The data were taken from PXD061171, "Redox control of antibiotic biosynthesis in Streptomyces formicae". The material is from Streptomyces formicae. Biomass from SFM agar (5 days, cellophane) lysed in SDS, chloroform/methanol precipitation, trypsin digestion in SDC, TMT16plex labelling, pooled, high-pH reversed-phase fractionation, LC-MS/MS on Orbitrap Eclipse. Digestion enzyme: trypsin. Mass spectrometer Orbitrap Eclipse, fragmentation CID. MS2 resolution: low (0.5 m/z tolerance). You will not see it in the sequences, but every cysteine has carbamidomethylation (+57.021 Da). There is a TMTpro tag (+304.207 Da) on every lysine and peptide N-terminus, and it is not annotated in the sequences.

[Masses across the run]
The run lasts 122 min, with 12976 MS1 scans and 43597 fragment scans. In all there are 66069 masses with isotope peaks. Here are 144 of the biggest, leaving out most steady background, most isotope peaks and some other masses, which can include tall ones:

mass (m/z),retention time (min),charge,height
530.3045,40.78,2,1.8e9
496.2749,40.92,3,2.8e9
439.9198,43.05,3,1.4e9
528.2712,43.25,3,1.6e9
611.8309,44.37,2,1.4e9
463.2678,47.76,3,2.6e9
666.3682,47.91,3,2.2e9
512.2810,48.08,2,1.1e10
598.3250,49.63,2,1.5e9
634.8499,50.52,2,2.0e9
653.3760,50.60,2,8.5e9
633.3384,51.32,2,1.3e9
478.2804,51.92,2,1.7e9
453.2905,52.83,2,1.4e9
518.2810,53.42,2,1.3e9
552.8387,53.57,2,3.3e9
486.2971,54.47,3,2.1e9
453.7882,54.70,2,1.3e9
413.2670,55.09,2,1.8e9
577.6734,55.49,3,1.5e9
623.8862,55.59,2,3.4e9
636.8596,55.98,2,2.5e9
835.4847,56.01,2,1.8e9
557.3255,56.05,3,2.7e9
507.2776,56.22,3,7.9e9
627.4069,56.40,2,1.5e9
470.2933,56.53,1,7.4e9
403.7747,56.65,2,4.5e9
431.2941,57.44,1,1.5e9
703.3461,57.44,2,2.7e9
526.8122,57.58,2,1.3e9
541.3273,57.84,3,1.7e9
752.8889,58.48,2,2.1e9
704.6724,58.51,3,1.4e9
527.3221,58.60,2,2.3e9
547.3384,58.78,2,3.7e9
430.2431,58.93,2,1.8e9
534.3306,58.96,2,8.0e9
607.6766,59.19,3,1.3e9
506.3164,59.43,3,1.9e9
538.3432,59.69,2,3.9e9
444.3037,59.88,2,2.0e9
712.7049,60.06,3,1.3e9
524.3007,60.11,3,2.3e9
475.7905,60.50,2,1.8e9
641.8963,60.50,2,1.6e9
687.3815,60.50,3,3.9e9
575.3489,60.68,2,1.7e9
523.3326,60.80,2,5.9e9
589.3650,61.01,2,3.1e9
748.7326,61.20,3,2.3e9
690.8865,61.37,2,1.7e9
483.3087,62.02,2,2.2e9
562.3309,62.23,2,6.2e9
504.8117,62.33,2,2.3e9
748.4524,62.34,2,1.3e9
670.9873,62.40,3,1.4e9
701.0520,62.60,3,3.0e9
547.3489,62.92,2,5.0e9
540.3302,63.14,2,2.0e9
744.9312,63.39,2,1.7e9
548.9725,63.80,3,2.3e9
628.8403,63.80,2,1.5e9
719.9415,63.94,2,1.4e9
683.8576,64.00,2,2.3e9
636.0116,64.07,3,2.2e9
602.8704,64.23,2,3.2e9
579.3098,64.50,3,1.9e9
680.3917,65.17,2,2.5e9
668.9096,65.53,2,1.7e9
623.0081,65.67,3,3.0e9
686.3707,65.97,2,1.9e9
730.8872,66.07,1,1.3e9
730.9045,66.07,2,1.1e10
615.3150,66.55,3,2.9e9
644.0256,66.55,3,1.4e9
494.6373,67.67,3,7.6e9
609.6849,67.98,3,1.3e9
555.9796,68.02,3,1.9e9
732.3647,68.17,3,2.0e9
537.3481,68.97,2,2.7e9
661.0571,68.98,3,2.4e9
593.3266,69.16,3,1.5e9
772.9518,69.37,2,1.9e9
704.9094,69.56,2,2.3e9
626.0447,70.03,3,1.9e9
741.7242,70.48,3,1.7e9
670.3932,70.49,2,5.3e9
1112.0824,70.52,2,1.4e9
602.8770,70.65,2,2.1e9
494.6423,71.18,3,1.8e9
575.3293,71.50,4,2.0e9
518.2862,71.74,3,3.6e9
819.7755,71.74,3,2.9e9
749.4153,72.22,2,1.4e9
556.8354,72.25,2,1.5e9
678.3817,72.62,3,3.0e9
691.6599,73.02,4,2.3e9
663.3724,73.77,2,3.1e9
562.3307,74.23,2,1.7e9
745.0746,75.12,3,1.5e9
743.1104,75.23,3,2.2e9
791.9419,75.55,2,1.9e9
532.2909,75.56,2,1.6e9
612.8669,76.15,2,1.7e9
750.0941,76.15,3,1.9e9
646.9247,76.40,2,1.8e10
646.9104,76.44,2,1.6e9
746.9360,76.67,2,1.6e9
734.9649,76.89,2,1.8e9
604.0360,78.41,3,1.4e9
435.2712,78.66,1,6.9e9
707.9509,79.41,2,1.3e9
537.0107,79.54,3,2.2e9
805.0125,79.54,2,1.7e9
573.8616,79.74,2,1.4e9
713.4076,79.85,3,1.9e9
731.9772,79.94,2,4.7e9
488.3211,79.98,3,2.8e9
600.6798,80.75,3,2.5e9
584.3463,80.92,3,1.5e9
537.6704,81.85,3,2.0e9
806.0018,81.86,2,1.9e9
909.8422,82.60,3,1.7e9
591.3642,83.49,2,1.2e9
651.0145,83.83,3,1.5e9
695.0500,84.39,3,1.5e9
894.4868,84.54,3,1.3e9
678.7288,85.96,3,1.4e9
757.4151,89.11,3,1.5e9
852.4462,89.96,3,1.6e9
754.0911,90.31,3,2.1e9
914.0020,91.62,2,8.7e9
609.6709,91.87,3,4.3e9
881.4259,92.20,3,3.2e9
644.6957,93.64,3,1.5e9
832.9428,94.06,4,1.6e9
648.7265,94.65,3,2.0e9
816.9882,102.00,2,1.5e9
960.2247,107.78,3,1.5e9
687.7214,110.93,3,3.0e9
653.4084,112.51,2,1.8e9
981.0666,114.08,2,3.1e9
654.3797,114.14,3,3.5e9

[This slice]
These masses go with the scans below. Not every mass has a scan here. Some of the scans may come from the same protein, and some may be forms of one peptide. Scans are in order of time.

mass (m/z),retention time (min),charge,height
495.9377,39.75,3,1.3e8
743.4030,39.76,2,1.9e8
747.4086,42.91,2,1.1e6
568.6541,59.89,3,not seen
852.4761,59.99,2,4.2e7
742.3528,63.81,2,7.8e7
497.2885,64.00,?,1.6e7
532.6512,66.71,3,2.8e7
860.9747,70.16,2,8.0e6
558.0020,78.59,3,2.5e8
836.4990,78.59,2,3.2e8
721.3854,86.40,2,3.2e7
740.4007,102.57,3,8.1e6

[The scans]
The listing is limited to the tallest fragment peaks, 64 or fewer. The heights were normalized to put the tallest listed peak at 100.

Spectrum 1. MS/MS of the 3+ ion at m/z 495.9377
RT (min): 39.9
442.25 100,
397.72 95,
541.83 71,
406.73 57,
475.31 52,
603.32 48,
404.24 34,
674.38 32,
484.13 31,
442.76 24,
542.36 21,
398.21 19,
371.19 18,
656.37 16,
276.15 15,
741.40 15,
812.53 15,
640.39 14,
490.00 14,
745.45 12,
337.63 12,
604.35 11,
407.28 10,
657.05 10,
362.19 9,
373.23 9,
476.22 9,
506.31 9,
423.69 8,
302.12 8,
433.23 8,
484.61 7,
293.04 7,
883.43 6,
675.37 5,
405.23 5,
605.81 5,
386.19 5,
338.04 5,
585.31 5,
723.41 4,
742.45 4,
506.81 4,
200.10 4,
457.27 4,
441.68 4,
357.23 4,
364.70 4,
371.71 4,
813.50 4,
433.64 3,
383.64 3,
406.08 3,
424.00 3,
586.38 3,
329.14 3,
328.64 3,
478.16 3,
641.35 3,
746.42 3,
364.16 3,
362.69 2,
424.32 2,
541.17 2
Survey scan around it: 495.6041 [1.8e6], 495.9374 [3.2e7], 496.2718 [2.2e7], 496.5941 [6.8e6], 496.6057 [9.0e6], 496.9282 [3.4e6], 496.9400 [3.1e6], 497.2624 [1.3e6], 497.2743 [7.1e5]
Peptide matches: {"ATYTAAQAQTR": "very high, 99%"}
Protein: PspA/IM30 family protein (J4032_27125, A0ABY3WVT5)
Assignments: 276.15 is y(2); 404.24 is y(3); 475.31 is y(4); 603.32 is y(5); 302.12 is y(5)++; 674.38 is y(6); 337.63 is y(6)++; 745.45 is y(7); 373.23 is y(7)++; 423.69 is y(8)++; 640.39 is b(3); 741.40 is b(4); 812.53 is b(5); 406.73 is b(5)++; 883.43 is b(6); 442.25 is b(6)++; 506.31 is b(7)++; 541.83 is b(8)++; 605.81 is b(9)++; 386.19 is y(3)-H2O; 457.27 is y(4)-H2O; 585.31 is y(5)-H2O; 723.41 is b(4)-H2O; 397.72 is b(5)-H2O++; 656.37 is b(10)++ or y(6)-H2O; 490.00 is prec-H2O+++; 405.23 is y(3) isotope; 476.22 is y(4) isotope; 604.35 is y(5) isotope; 641.35 is b(3) isotope; 675.37 is y(6) isotope; 742.45 is b(4) isotope; 746.42 is y(7) isotope; 813.50 is b(5) isotope

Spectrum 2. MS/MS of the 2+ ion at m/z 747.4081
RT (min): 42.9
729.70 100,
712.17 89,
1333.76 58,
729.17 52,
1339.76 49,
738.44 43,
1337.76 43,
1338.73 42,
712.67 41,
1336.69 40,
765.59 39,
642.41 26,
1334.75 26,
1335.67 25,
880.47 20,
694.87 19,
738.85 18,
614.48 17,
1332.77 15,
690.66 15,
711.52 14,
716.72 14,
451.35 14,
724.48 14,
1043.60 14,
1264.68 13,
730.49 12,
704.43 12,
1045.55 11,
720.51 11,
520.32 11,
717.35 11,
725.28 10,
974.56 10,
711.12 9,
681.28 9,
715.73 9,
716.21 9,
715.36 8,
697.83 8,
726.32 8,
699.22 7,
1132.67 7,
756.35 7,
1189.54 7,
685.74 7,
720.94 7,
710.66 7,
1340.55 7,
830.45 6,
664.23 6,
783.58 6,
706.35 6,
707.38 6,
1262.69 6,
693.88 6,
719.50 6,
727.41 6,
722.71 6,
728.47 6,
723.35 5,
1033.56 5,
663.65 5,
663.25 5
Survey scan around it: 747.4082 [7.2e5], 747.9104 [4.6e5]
Peptide matches: {"GSAGSSEYK": "high, 90%"}
Protein: Nucleoside ABC transporter, periplasmic nucleoside-binding protein (KY5_5017, A0A291QF21)
Assignments: 451.35 is y(1); 614.48 is y(2); 830.45 is y(4); 974.56 is y(6); 1045.55 is y(7); 1132.67 is y(8); 520.32 is b(3); 664.23 is b(5); 880.47 is b(7); 1043.60 is b(8); 723.35 is a(6); 738.44 is prec-H2O++

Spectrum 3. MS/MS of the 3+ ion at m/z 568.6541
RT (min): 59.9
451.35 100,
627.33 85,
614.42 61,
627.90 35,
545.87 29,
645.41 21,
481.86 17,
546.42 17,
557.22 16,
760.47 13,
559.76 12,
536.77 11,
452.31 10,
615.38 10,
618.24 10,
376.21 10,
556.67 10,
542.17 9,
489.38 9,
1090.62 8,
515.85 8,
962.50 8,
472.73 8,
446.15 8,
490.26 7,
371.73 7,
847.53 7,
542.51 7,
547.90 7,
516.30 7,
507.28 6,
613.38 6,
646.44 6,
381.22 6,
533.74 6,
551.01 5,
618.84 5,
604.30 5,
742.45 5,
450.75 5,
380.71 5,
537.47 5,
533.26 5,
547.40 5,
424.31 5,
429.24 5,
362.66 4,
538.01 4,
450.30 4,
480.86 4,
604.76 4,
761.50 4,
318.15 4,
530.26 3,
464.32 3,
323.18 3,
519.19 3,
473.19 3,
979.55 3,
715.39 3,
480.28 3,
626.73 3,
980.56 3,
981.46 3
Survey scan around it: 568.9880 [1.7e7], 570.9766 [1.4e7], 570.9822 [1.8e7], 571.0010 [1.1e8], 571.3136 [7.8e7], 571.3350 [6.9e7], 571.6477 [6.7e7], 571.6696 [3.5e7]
Peptide matches: {"AIGVDSDQYK": "very high, 99%"}
Protein: Nucleoside ABC transporter, periplasmic nucleoside-binding protein (KY5_5017, A0A291QF21)
Assignments: 451.35 is y(1); 614.42 is y(2); 429.24 is y(4)++; 530.26 is y(6)++; 376.21 is b(1); 489.38 is b(2); 546.42 is b(3); 645.41 is b(4); 760.47 is b(5); 380.71 is b(5)++; 847.53 is b(6); 424.31 is b(6)++; 962.50 is b(7); 481.86 is b(7)++; 1090.62 is b(8); 545.87 is b(8)++; 627.33 is b(9)++; 536.77 is b(8)-H2O++; 618.24 is b(9)-H2O++; 452.31 is y(1) isotope; 547.40 is b(3) isotope; 615.38 is y(2) isotope; 646.44 is b(4) isotope; 761.50 is b(5) isotope

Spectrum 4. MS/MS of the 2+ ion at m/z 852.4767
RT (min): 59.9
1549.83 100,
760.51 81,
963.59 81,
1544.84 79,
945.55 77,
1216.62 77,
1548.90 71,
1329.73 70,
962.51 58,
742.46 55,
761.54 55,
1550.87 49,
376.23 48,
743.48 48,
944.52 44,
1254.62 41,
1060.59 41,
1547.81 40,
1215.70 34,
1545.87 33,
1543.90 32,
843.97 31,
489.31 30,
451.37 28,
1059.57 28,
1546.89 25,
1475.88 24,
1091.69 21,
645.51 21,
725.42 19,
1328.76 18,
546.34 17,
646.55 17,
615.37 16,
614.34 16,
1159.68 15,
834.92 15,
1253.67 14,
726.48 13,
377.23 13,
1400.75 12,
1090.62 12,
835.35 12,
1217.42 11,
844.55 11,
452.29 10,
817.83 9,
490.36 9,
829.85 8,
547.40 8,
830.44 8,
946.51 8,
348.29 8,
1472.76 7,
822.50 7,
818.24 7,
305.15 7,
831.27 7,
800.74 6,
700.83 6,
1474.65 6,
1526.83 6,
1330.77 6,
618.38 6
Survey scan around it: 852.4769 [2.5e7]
Same neutral mass as scan 3, at another charge and at about the same time. The peaks in common include scan 3's b(2), b(3), b(4), b(5), b(7), b(8), y(1) and y(2).
Peptide matches: {"AIGVDSDQYK": "very high, 99%"}
Protein: Nucleoside ABC transporter, periplasmic nucleoside-binding protein (KY5_5017, A0A291QF21)
Assignments: 451.37 is y(1); 614.34 is y(2); 742.46 is y(3); 944.52 is y(5); 1059.57 is y(6); 1215.70 is y(8); 1328.76 is y(9); 376.23 is b(1); 489.31 is b(2); 546.34 is b(3); 645.51 is b(4); 760.51 is b(5); 962.51 is b(7); 1090.62 is b(8); 1253.67 is b(9); 725.42 is y(3)-NH3; 348.29 is a(1); 843.97 is prec-H2O++; 377.23 is b(1) isotope; 452.29 is y(1) isotope; 490.36 is b(2) isotope

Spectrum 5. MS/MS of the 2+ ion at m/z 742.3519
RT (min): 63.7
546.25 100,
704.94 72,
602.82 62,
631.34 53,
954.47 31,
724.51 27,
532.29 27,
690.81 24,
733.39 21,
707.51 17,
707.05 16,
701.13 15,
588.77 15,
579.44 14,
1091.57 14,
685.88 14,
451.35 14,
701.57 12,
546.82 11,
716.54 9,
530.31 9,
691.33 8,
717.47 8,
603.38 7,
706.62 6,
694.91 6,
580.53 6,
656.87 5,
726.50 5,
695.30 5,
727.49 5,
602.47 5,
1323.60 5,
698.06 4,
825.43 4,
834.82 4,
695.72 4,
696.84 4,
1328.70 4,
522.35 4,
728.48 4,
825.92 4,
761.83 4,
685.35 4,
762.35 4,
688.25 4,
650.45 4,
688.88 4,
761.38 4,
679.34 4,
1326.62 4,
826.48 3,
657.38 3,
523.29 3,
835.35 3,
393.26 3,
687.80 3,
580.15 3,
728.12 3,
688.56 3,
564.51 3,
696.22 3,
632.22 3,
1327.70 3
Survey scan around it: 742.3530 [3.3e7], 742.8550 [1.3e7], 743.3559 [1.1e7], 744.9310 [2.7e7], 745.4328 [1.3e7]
Peptide matches: {"CVCTEHIGFG": "very high, 99%"}
Protein: Uncharacterized protein (KY5_4970, A0A291QEJ6)
Assignments: 393.26 is y(4); 530.31 is y(5); 564.51 is b(2); 724.51 is b(3); 825.43 is b(4); 954.47 is b(5); 1091.57 is b(6); 602.82 is b(7)++; 631.34 is b(8)++; 704.94 is b(9)++; 546.25 is b(6)++ or b(2)-H2O; 733.39 is prec-H2O++

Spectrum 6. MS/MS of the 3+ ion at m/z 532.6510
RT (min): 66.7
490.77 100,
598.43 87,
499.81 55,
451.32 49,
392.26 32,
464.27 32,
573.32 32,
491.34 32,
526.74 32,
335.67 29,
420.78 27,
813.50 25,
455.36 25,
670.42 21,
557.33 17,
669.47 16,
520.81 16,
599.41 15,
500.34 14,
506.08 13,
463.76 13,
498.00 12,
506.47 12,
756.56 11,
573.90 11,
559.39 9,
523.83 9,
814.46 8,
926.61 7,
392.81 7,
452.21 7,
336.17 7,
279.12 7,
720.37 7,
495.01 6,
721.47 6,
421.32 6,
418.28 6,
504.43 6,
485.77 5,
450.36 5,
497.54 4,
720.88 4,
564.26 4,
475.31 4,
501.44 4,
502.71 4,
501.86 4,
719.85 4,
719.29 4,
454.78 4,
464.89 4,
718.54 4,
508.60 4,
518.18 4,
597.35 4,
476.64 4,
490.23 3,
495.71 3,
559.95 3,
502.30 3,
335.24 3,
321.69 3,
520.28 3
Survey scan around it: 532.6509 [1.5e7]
Peptide matches: {"DHILGSAFK": "very high, 99%"}
Protein: Nucleoside ABC transporter, periplasmic nucleoside-binding protein (KY5_5017, A0A291QF21)
Assignments: 451.32 is y(1); 598.43 is y(2); 669.47 is y(3); 756.56 is y(4); 813.50 is y(5); 926.61 is y(6); 463.76 is y(6)++; 520.81 is y(7)++; 557.33 is b(2); 670.42 is b(3); 420.78 is b(5)++; 499.81 is b(7)++; 573.32 is b(8)++; 490.77 is b(7)-H2O++; 335.67 is b(3)++ or y(3)++; 392.26 is a(1) or b(4)++; 526.74 is prec-H2O+++; 452.21 is y(1) isotope; 599.41 is y(2) isotope; 814.46 is y(5) isotope

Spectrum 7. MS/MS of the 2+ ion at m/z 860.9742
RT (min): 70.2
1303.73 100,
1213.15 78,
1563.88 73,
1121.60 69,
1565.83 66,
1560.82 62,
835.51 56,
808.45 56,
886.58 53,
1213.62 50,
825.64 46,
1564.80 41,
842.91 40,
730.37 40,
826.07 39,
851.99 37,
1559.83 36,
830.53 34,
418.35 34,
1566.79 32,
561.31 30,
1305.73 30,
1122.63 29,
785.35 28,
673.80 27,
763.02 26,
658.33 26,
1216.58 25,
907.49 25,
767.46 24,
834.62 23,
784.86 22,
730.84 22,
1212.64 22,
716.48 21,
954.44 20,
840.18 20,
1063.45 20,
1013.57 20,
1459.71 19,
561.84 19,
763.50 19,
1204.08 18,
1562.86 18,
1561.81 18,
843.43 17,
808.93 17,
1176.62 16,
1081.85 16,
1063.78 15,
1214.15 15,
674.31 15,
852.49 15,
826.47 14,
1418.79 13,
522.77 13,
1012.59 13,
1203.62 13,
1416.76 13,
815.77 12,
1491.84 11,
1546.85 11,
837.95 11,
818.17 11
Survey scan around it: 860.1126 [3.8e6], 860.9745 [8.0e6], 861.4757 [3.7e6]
Peptide matches: {"ISGGTDVELELQR": "low, 50%", "LSGGTDVELELQR": "low, 50%"}
Protein: PspA/IM30 family protein (J4032_27125, A0ABY3WVT5)
Assignments (first sequence): 658.33 is y(5); 886.58 is y(7); 1216.58 is y(11); 1303.73 is y(12); 418.35 is b(1); 835.51 is b(6); 1176.62 is b(9); 1305.73 is b(10); 1418.79 is b(11); 1546.85 is b(12); 851.99 is prec-H2O++

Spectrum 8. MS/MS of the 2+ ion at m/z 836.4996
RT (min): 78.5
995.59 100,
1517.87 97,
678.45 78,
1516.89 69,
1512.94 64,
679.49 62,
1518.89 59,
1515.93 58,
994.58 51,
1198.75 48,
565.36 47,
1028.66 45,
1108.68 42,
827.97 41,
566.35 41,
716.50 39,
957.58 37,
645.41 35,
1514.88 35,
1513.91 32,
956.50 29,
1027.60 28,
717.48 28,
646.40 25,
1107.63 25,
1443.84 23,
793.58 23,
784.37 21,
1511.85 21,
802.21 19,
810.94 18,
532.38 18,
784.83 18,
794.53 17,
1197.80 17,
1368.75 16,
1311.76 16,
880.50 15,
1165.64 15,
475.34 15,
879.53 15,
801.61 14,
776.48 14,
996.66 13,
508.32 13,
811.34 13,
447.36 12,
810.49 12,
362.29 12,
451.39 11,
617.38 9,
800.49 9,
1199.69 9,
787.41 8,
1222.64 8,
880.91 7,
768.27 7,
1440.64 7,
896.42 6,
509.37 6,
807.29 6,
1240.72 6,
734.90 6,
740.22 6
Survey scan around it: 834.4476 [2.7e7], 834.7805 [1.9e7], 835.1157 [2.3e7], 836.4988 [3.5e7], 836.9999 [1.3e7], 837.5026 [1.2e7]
Peptide matches: {"GIGLAYDIGGK": "very high, 99%"}
Protein: Nucleoside ABC transporter, periplasmic nucleoside-binding protein (KY5_5017, A0A291QF21)
Assignments: 451.39 is y(1); 508.32 is y(2); 565.36 is y(3); 678.45 is y(4); 793.58 is y(5); 956.50 is y(6); 1027.60 is y(7); 1197.80 is y(9); 362.29 is b(1); 475.34 is b(2); 532.38 is b(3); 645.41 is b(4); 716.50 is b(5); 879.53 is b(6); 994.58 is b(7); 1107.63 is b(8); 776.48 is y(5)-NH3; 447.36 is a(2); 617.38 is a(4); 827.97 is prec-H2O++

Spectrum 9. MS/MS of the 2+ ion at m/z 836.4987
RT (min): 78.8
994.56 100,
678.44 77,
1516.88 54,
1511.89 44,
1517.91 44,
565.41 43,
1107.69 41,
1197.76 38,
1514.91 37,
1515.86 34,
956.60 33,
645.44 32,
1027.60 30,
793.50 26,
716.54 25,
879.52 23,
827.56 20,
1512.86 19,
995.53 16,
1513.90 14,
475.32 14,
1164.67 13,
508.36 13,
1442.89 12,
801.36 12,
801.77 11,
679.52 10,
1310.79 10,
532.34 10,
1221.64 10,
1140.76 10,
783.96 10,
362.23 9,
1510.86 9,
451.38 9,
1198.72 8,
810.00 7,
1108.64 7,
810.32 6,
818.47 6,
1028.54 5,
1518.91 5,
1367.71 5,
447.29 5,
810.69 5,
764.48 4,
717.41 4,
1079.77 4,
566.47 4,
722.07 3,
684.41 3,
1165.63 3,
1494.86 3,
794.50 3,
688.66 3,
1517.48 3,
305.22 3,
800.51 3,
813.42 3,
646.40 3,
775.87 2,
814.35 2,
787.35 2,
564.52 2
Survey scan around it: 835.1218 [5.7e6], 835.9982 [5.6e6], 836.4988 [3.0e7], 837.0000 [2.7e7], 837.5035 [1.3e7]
The same precursor as scan 8 and at about the same time. The peaks in common include that scan's y(1), y(2), y(3), y(4), y(5), y(6), y(7) and y(9).
Peptide matches: {"GIGLAYDIGGK": "very high, 99%"}
Protein: Nucleoside ABC transporter, periplasmic nucleoside-binding protein (KY5_5017, A0A291QF21)
Assignments: 451.38 is y(1); 508.36 is y(2); 565.41 is y(3); 678.44 is y(4); 793.50 is y(5); 956.60 is y(6); 1027.60 is y(7); 1140.76 is y(8); 1197.76 is y(9); 1310.79 is y(10); 362.23 is b(1); 475.32 is b(2); 532.34 is b(3); 645.44 is b(4); 716.54 is b(5); 879.52 is b(6); 994.56 is b(7); 1107.69 is b(8); 1164.67 is b(9); 1221.64 is b(10); 447.29 is a(2); 827.56 is prec-H2O++; 566.47 is y(3) isotope; 646.40 is b(4) isotope; 679.52 is y(4) isotope; 717.41 is b(5) isotope; 794.50 is y(5) isotope; 995.53 is b(7) isotope; 1028.54 is y(7) isotope; 1108.64 is b(8) isotope; 1165.63 is b(9) isotope; 1198.72 is y(9) isotope

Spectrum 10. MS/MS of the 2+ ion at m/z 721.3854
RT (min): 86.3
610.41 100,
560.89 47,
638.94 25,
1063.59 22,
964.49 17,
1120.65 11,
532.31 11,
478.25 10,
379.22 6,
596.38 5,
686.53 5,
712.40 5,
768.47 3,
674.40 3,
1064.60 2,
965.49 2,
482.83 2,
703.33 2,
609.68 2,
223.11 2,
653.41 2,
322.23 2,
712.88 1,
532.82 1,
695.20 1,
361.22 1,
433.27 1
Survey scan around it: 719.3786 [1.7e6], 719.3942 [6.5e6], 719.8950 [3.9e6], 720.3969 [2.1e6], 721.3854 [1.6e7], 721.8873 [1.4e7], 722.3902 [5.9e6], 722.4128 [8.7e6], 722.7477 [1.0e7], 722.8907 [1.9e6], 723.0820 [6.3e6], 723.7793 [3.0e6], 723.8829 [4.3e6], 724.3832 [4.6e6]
Peptide matches: {"QGYDPVVGVGF": "very high, 99%"}
Protein: Nucleoside ABC transporter, periplasmic nucleoside-binding protein (KY5_5017, A0A291QF21)
Assignments: 223.11 is y(2); 322.23 is y(3); 379.22 is y(4); 478.25 is y(5); 674.40 is y(7); 433.27 is b(1); 653.41 is b(3); 768.47 is b(4); 964.49 is b(6); 1063.59 is b(7); 1120.65 is b(8); 361.22 is y(4)-H2O; 712.40 is prec-H2O++; 965.49 is b(6) isotope; 1064.60 is b(7) isotope

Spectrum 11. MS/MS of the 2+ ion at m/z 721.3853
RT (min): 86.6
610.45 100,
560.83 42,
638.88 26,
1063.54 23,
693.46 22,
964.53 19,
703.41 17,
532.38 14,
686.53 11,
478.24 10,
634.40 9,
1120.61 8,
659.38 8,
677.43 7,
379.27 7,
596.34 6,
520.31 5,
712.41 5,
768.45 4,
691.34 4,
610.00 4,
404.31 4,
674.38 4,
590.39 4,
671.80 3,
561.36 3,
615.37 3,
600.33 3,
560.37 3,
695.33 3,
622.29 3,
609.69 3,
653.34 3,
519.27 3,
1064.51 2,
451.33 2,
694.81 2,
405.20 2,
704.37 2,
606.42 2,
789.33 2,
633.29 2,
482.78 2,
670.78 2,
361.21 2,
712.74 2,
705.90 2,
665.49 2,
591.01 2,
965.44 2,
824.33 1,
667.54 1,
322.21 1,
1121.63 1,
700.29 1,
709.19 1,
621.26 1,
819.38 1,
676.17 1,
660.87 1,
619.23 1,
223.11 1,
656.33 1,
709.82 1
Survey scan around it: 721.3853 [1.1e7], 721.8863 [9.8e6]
The same precursor as scan 10 and at about the same time. Recurring here: scan 10's b(6), b(7), b(8), y(2), y(3), y(4), y(5) and y(7).
Peptide matches: {"QGYDPVVGVGF": "very high, 99%"}
Protein: Nucleoside ABC transporter, periplasmic nucleoside-binding protein (KY5_5017, A0A291QF21)
Assignments: 223.11 is y(2); 322.21 is y(3); 379.27 is y(4); 478.24 is y(5); 674.38 is y(7); 653.34 is b(3); 768.45 is b(4); 964.53 is b(6); 1063.54 is b(7); 1120.61 is b(8); 712.41 is prec-H2O++; 965.44 is b(6) isotope; 1064.51 is b(7) isotope; 1121.63 is b(8) isotope

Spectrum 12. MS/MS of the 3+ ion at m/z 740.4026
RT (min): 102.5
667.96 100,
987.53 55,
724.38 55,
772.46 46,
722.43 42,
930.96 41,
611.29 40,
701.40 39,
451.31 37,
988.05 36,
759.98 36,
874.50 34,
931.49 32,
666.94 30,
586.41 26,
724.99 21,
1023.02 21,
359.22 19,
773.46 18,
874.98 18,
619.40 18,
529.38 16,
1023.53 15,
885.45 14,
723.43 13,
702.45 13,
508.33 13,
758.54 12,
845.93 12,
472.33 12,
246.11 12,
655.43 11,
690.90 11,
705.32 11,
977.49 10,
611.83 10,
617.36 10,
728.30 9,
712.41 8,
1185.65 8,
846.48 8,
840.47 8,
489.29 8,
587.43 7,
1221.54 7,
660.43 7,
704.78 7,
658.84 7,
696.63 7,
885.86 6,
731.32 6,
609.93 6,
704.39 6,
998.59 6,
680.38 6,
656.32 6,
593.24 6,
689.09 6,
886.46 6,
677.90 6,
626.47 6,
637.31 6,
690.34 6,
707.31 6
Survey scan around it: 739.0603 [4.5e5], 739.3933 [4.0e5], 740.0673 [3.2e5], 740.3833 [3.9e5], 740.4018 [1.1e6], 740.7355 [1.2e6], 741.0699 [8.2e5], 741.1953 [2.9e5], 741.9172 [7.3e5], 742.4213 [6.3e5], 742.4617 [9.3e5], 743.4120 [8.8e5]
Peptide matches: {"PEELGFDELLADGGLIAR": "very high, 99%"}
Protein: Uncharacterized protein (KY5_4970, A0A291QEJ6)
Assignments: 246.11 is y(2); 359.22 is y(3); 472.33 is y(4); 529.38 is y(5); 586.41 is y(6); 701.40 is y(7); 772.46 is y(8); 885.45 is y(9); 998.59 is y(10); 660.43 is b(3); 977.49 is b(6); 1221.54 is b(8); 611.29 is b(8)++; 667.96 is b(9)++; 759.98 is b(11)++; 845.93 is b(13)++; 874.50 is b(14)++; 930.96 is b(15)++; 987.53 is b(16)++; 1023.02 is b(17)++; 658.84 is b(9)-H2O++; 724.38 is b(10)++ or y(14)++; 587.43 is y(6) isotope; 702.45 is y(7) isotope

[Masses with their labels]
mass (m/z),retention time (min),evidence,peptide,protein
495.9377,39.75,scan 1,ATYTAAQAQTR,PspA/IM30 family protein (A0ABY3WVT5)
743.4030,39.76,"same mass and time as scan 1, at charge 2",ATYTAAQAQTR,PspA/IM30 family protein (A0ABY3WVT5)
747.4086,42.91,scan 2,GSAGSSEYK,"Nucleoside ABC transporter, periplasmic nucleoside-binding protein (A0A291QF21)"
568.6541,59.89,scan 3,AIGVDSDQYK,"Nucleoside ABC transporter, periplasmic nucleoside-binding protein (A0A291QF21)"
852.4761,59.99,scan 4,AIGVDSDQYK,"Nucleoside ABC transporter, periplasmic nucleoside-binding protein (A0A291QF21)"
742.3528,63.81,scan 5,CVCTEHIGFG,Uncharacterized protein (A0A291QEJ6)
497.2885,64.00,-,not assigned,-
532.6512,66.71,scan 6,DHILGSAFK,"Nucleoside ABC transporter, periplasmic nucleoside-binding protein (A0A291QF21)"
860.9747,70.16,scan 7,ISGGTDVELELQR (I or L uncertain),PspA/IM30 family protein (A0ABY3WVT5)
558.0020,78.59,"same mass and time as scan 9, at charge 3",GIGLAYDIGGK,"Nucleoside ABC transporter, periplasmic nucleoside-binding protein (A0A291QF21)"
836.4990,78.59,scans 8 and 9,GIGLAYDIGGK,"Nucleoside ABC transporter, periplasmic nucleoside-binding protein (A0A291QF21)"
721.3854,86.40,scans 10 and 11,QGYDPVVGVGF,"Nucleoside ABC transporter, periplasmic nucleoside-binding protein (A0A291QF21)"
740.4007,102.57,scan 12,PEELGFDELLADGGLIAR,Uncharacterized protein (A0A291QEJ6)

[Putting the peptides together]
- Scans 1 and 7: 2 peptides of PspA/IM30 family protein (J4032_27125, A0ABY3WVT5). These scans cover residues 138-148 and 211-223 of its 263 residues.
- Scans 2, 3, 4, 6, 8, 9, 10 and 11: 5 peptides of Nucleoside ABC transporter, periplasmic nucleoside-binding protein (KY5_5017, A0A291QF21). These scans cover residues 40-48, 51-61, 109-119, 265-274 and 283-291 of its 360 residues.
- Scans 5 and 12: 2 peptides of Uncharacterized protein (KY5_4970, A0A291QEJ6). These scans cover residues 2-19 and 727-736 of its 736 residues.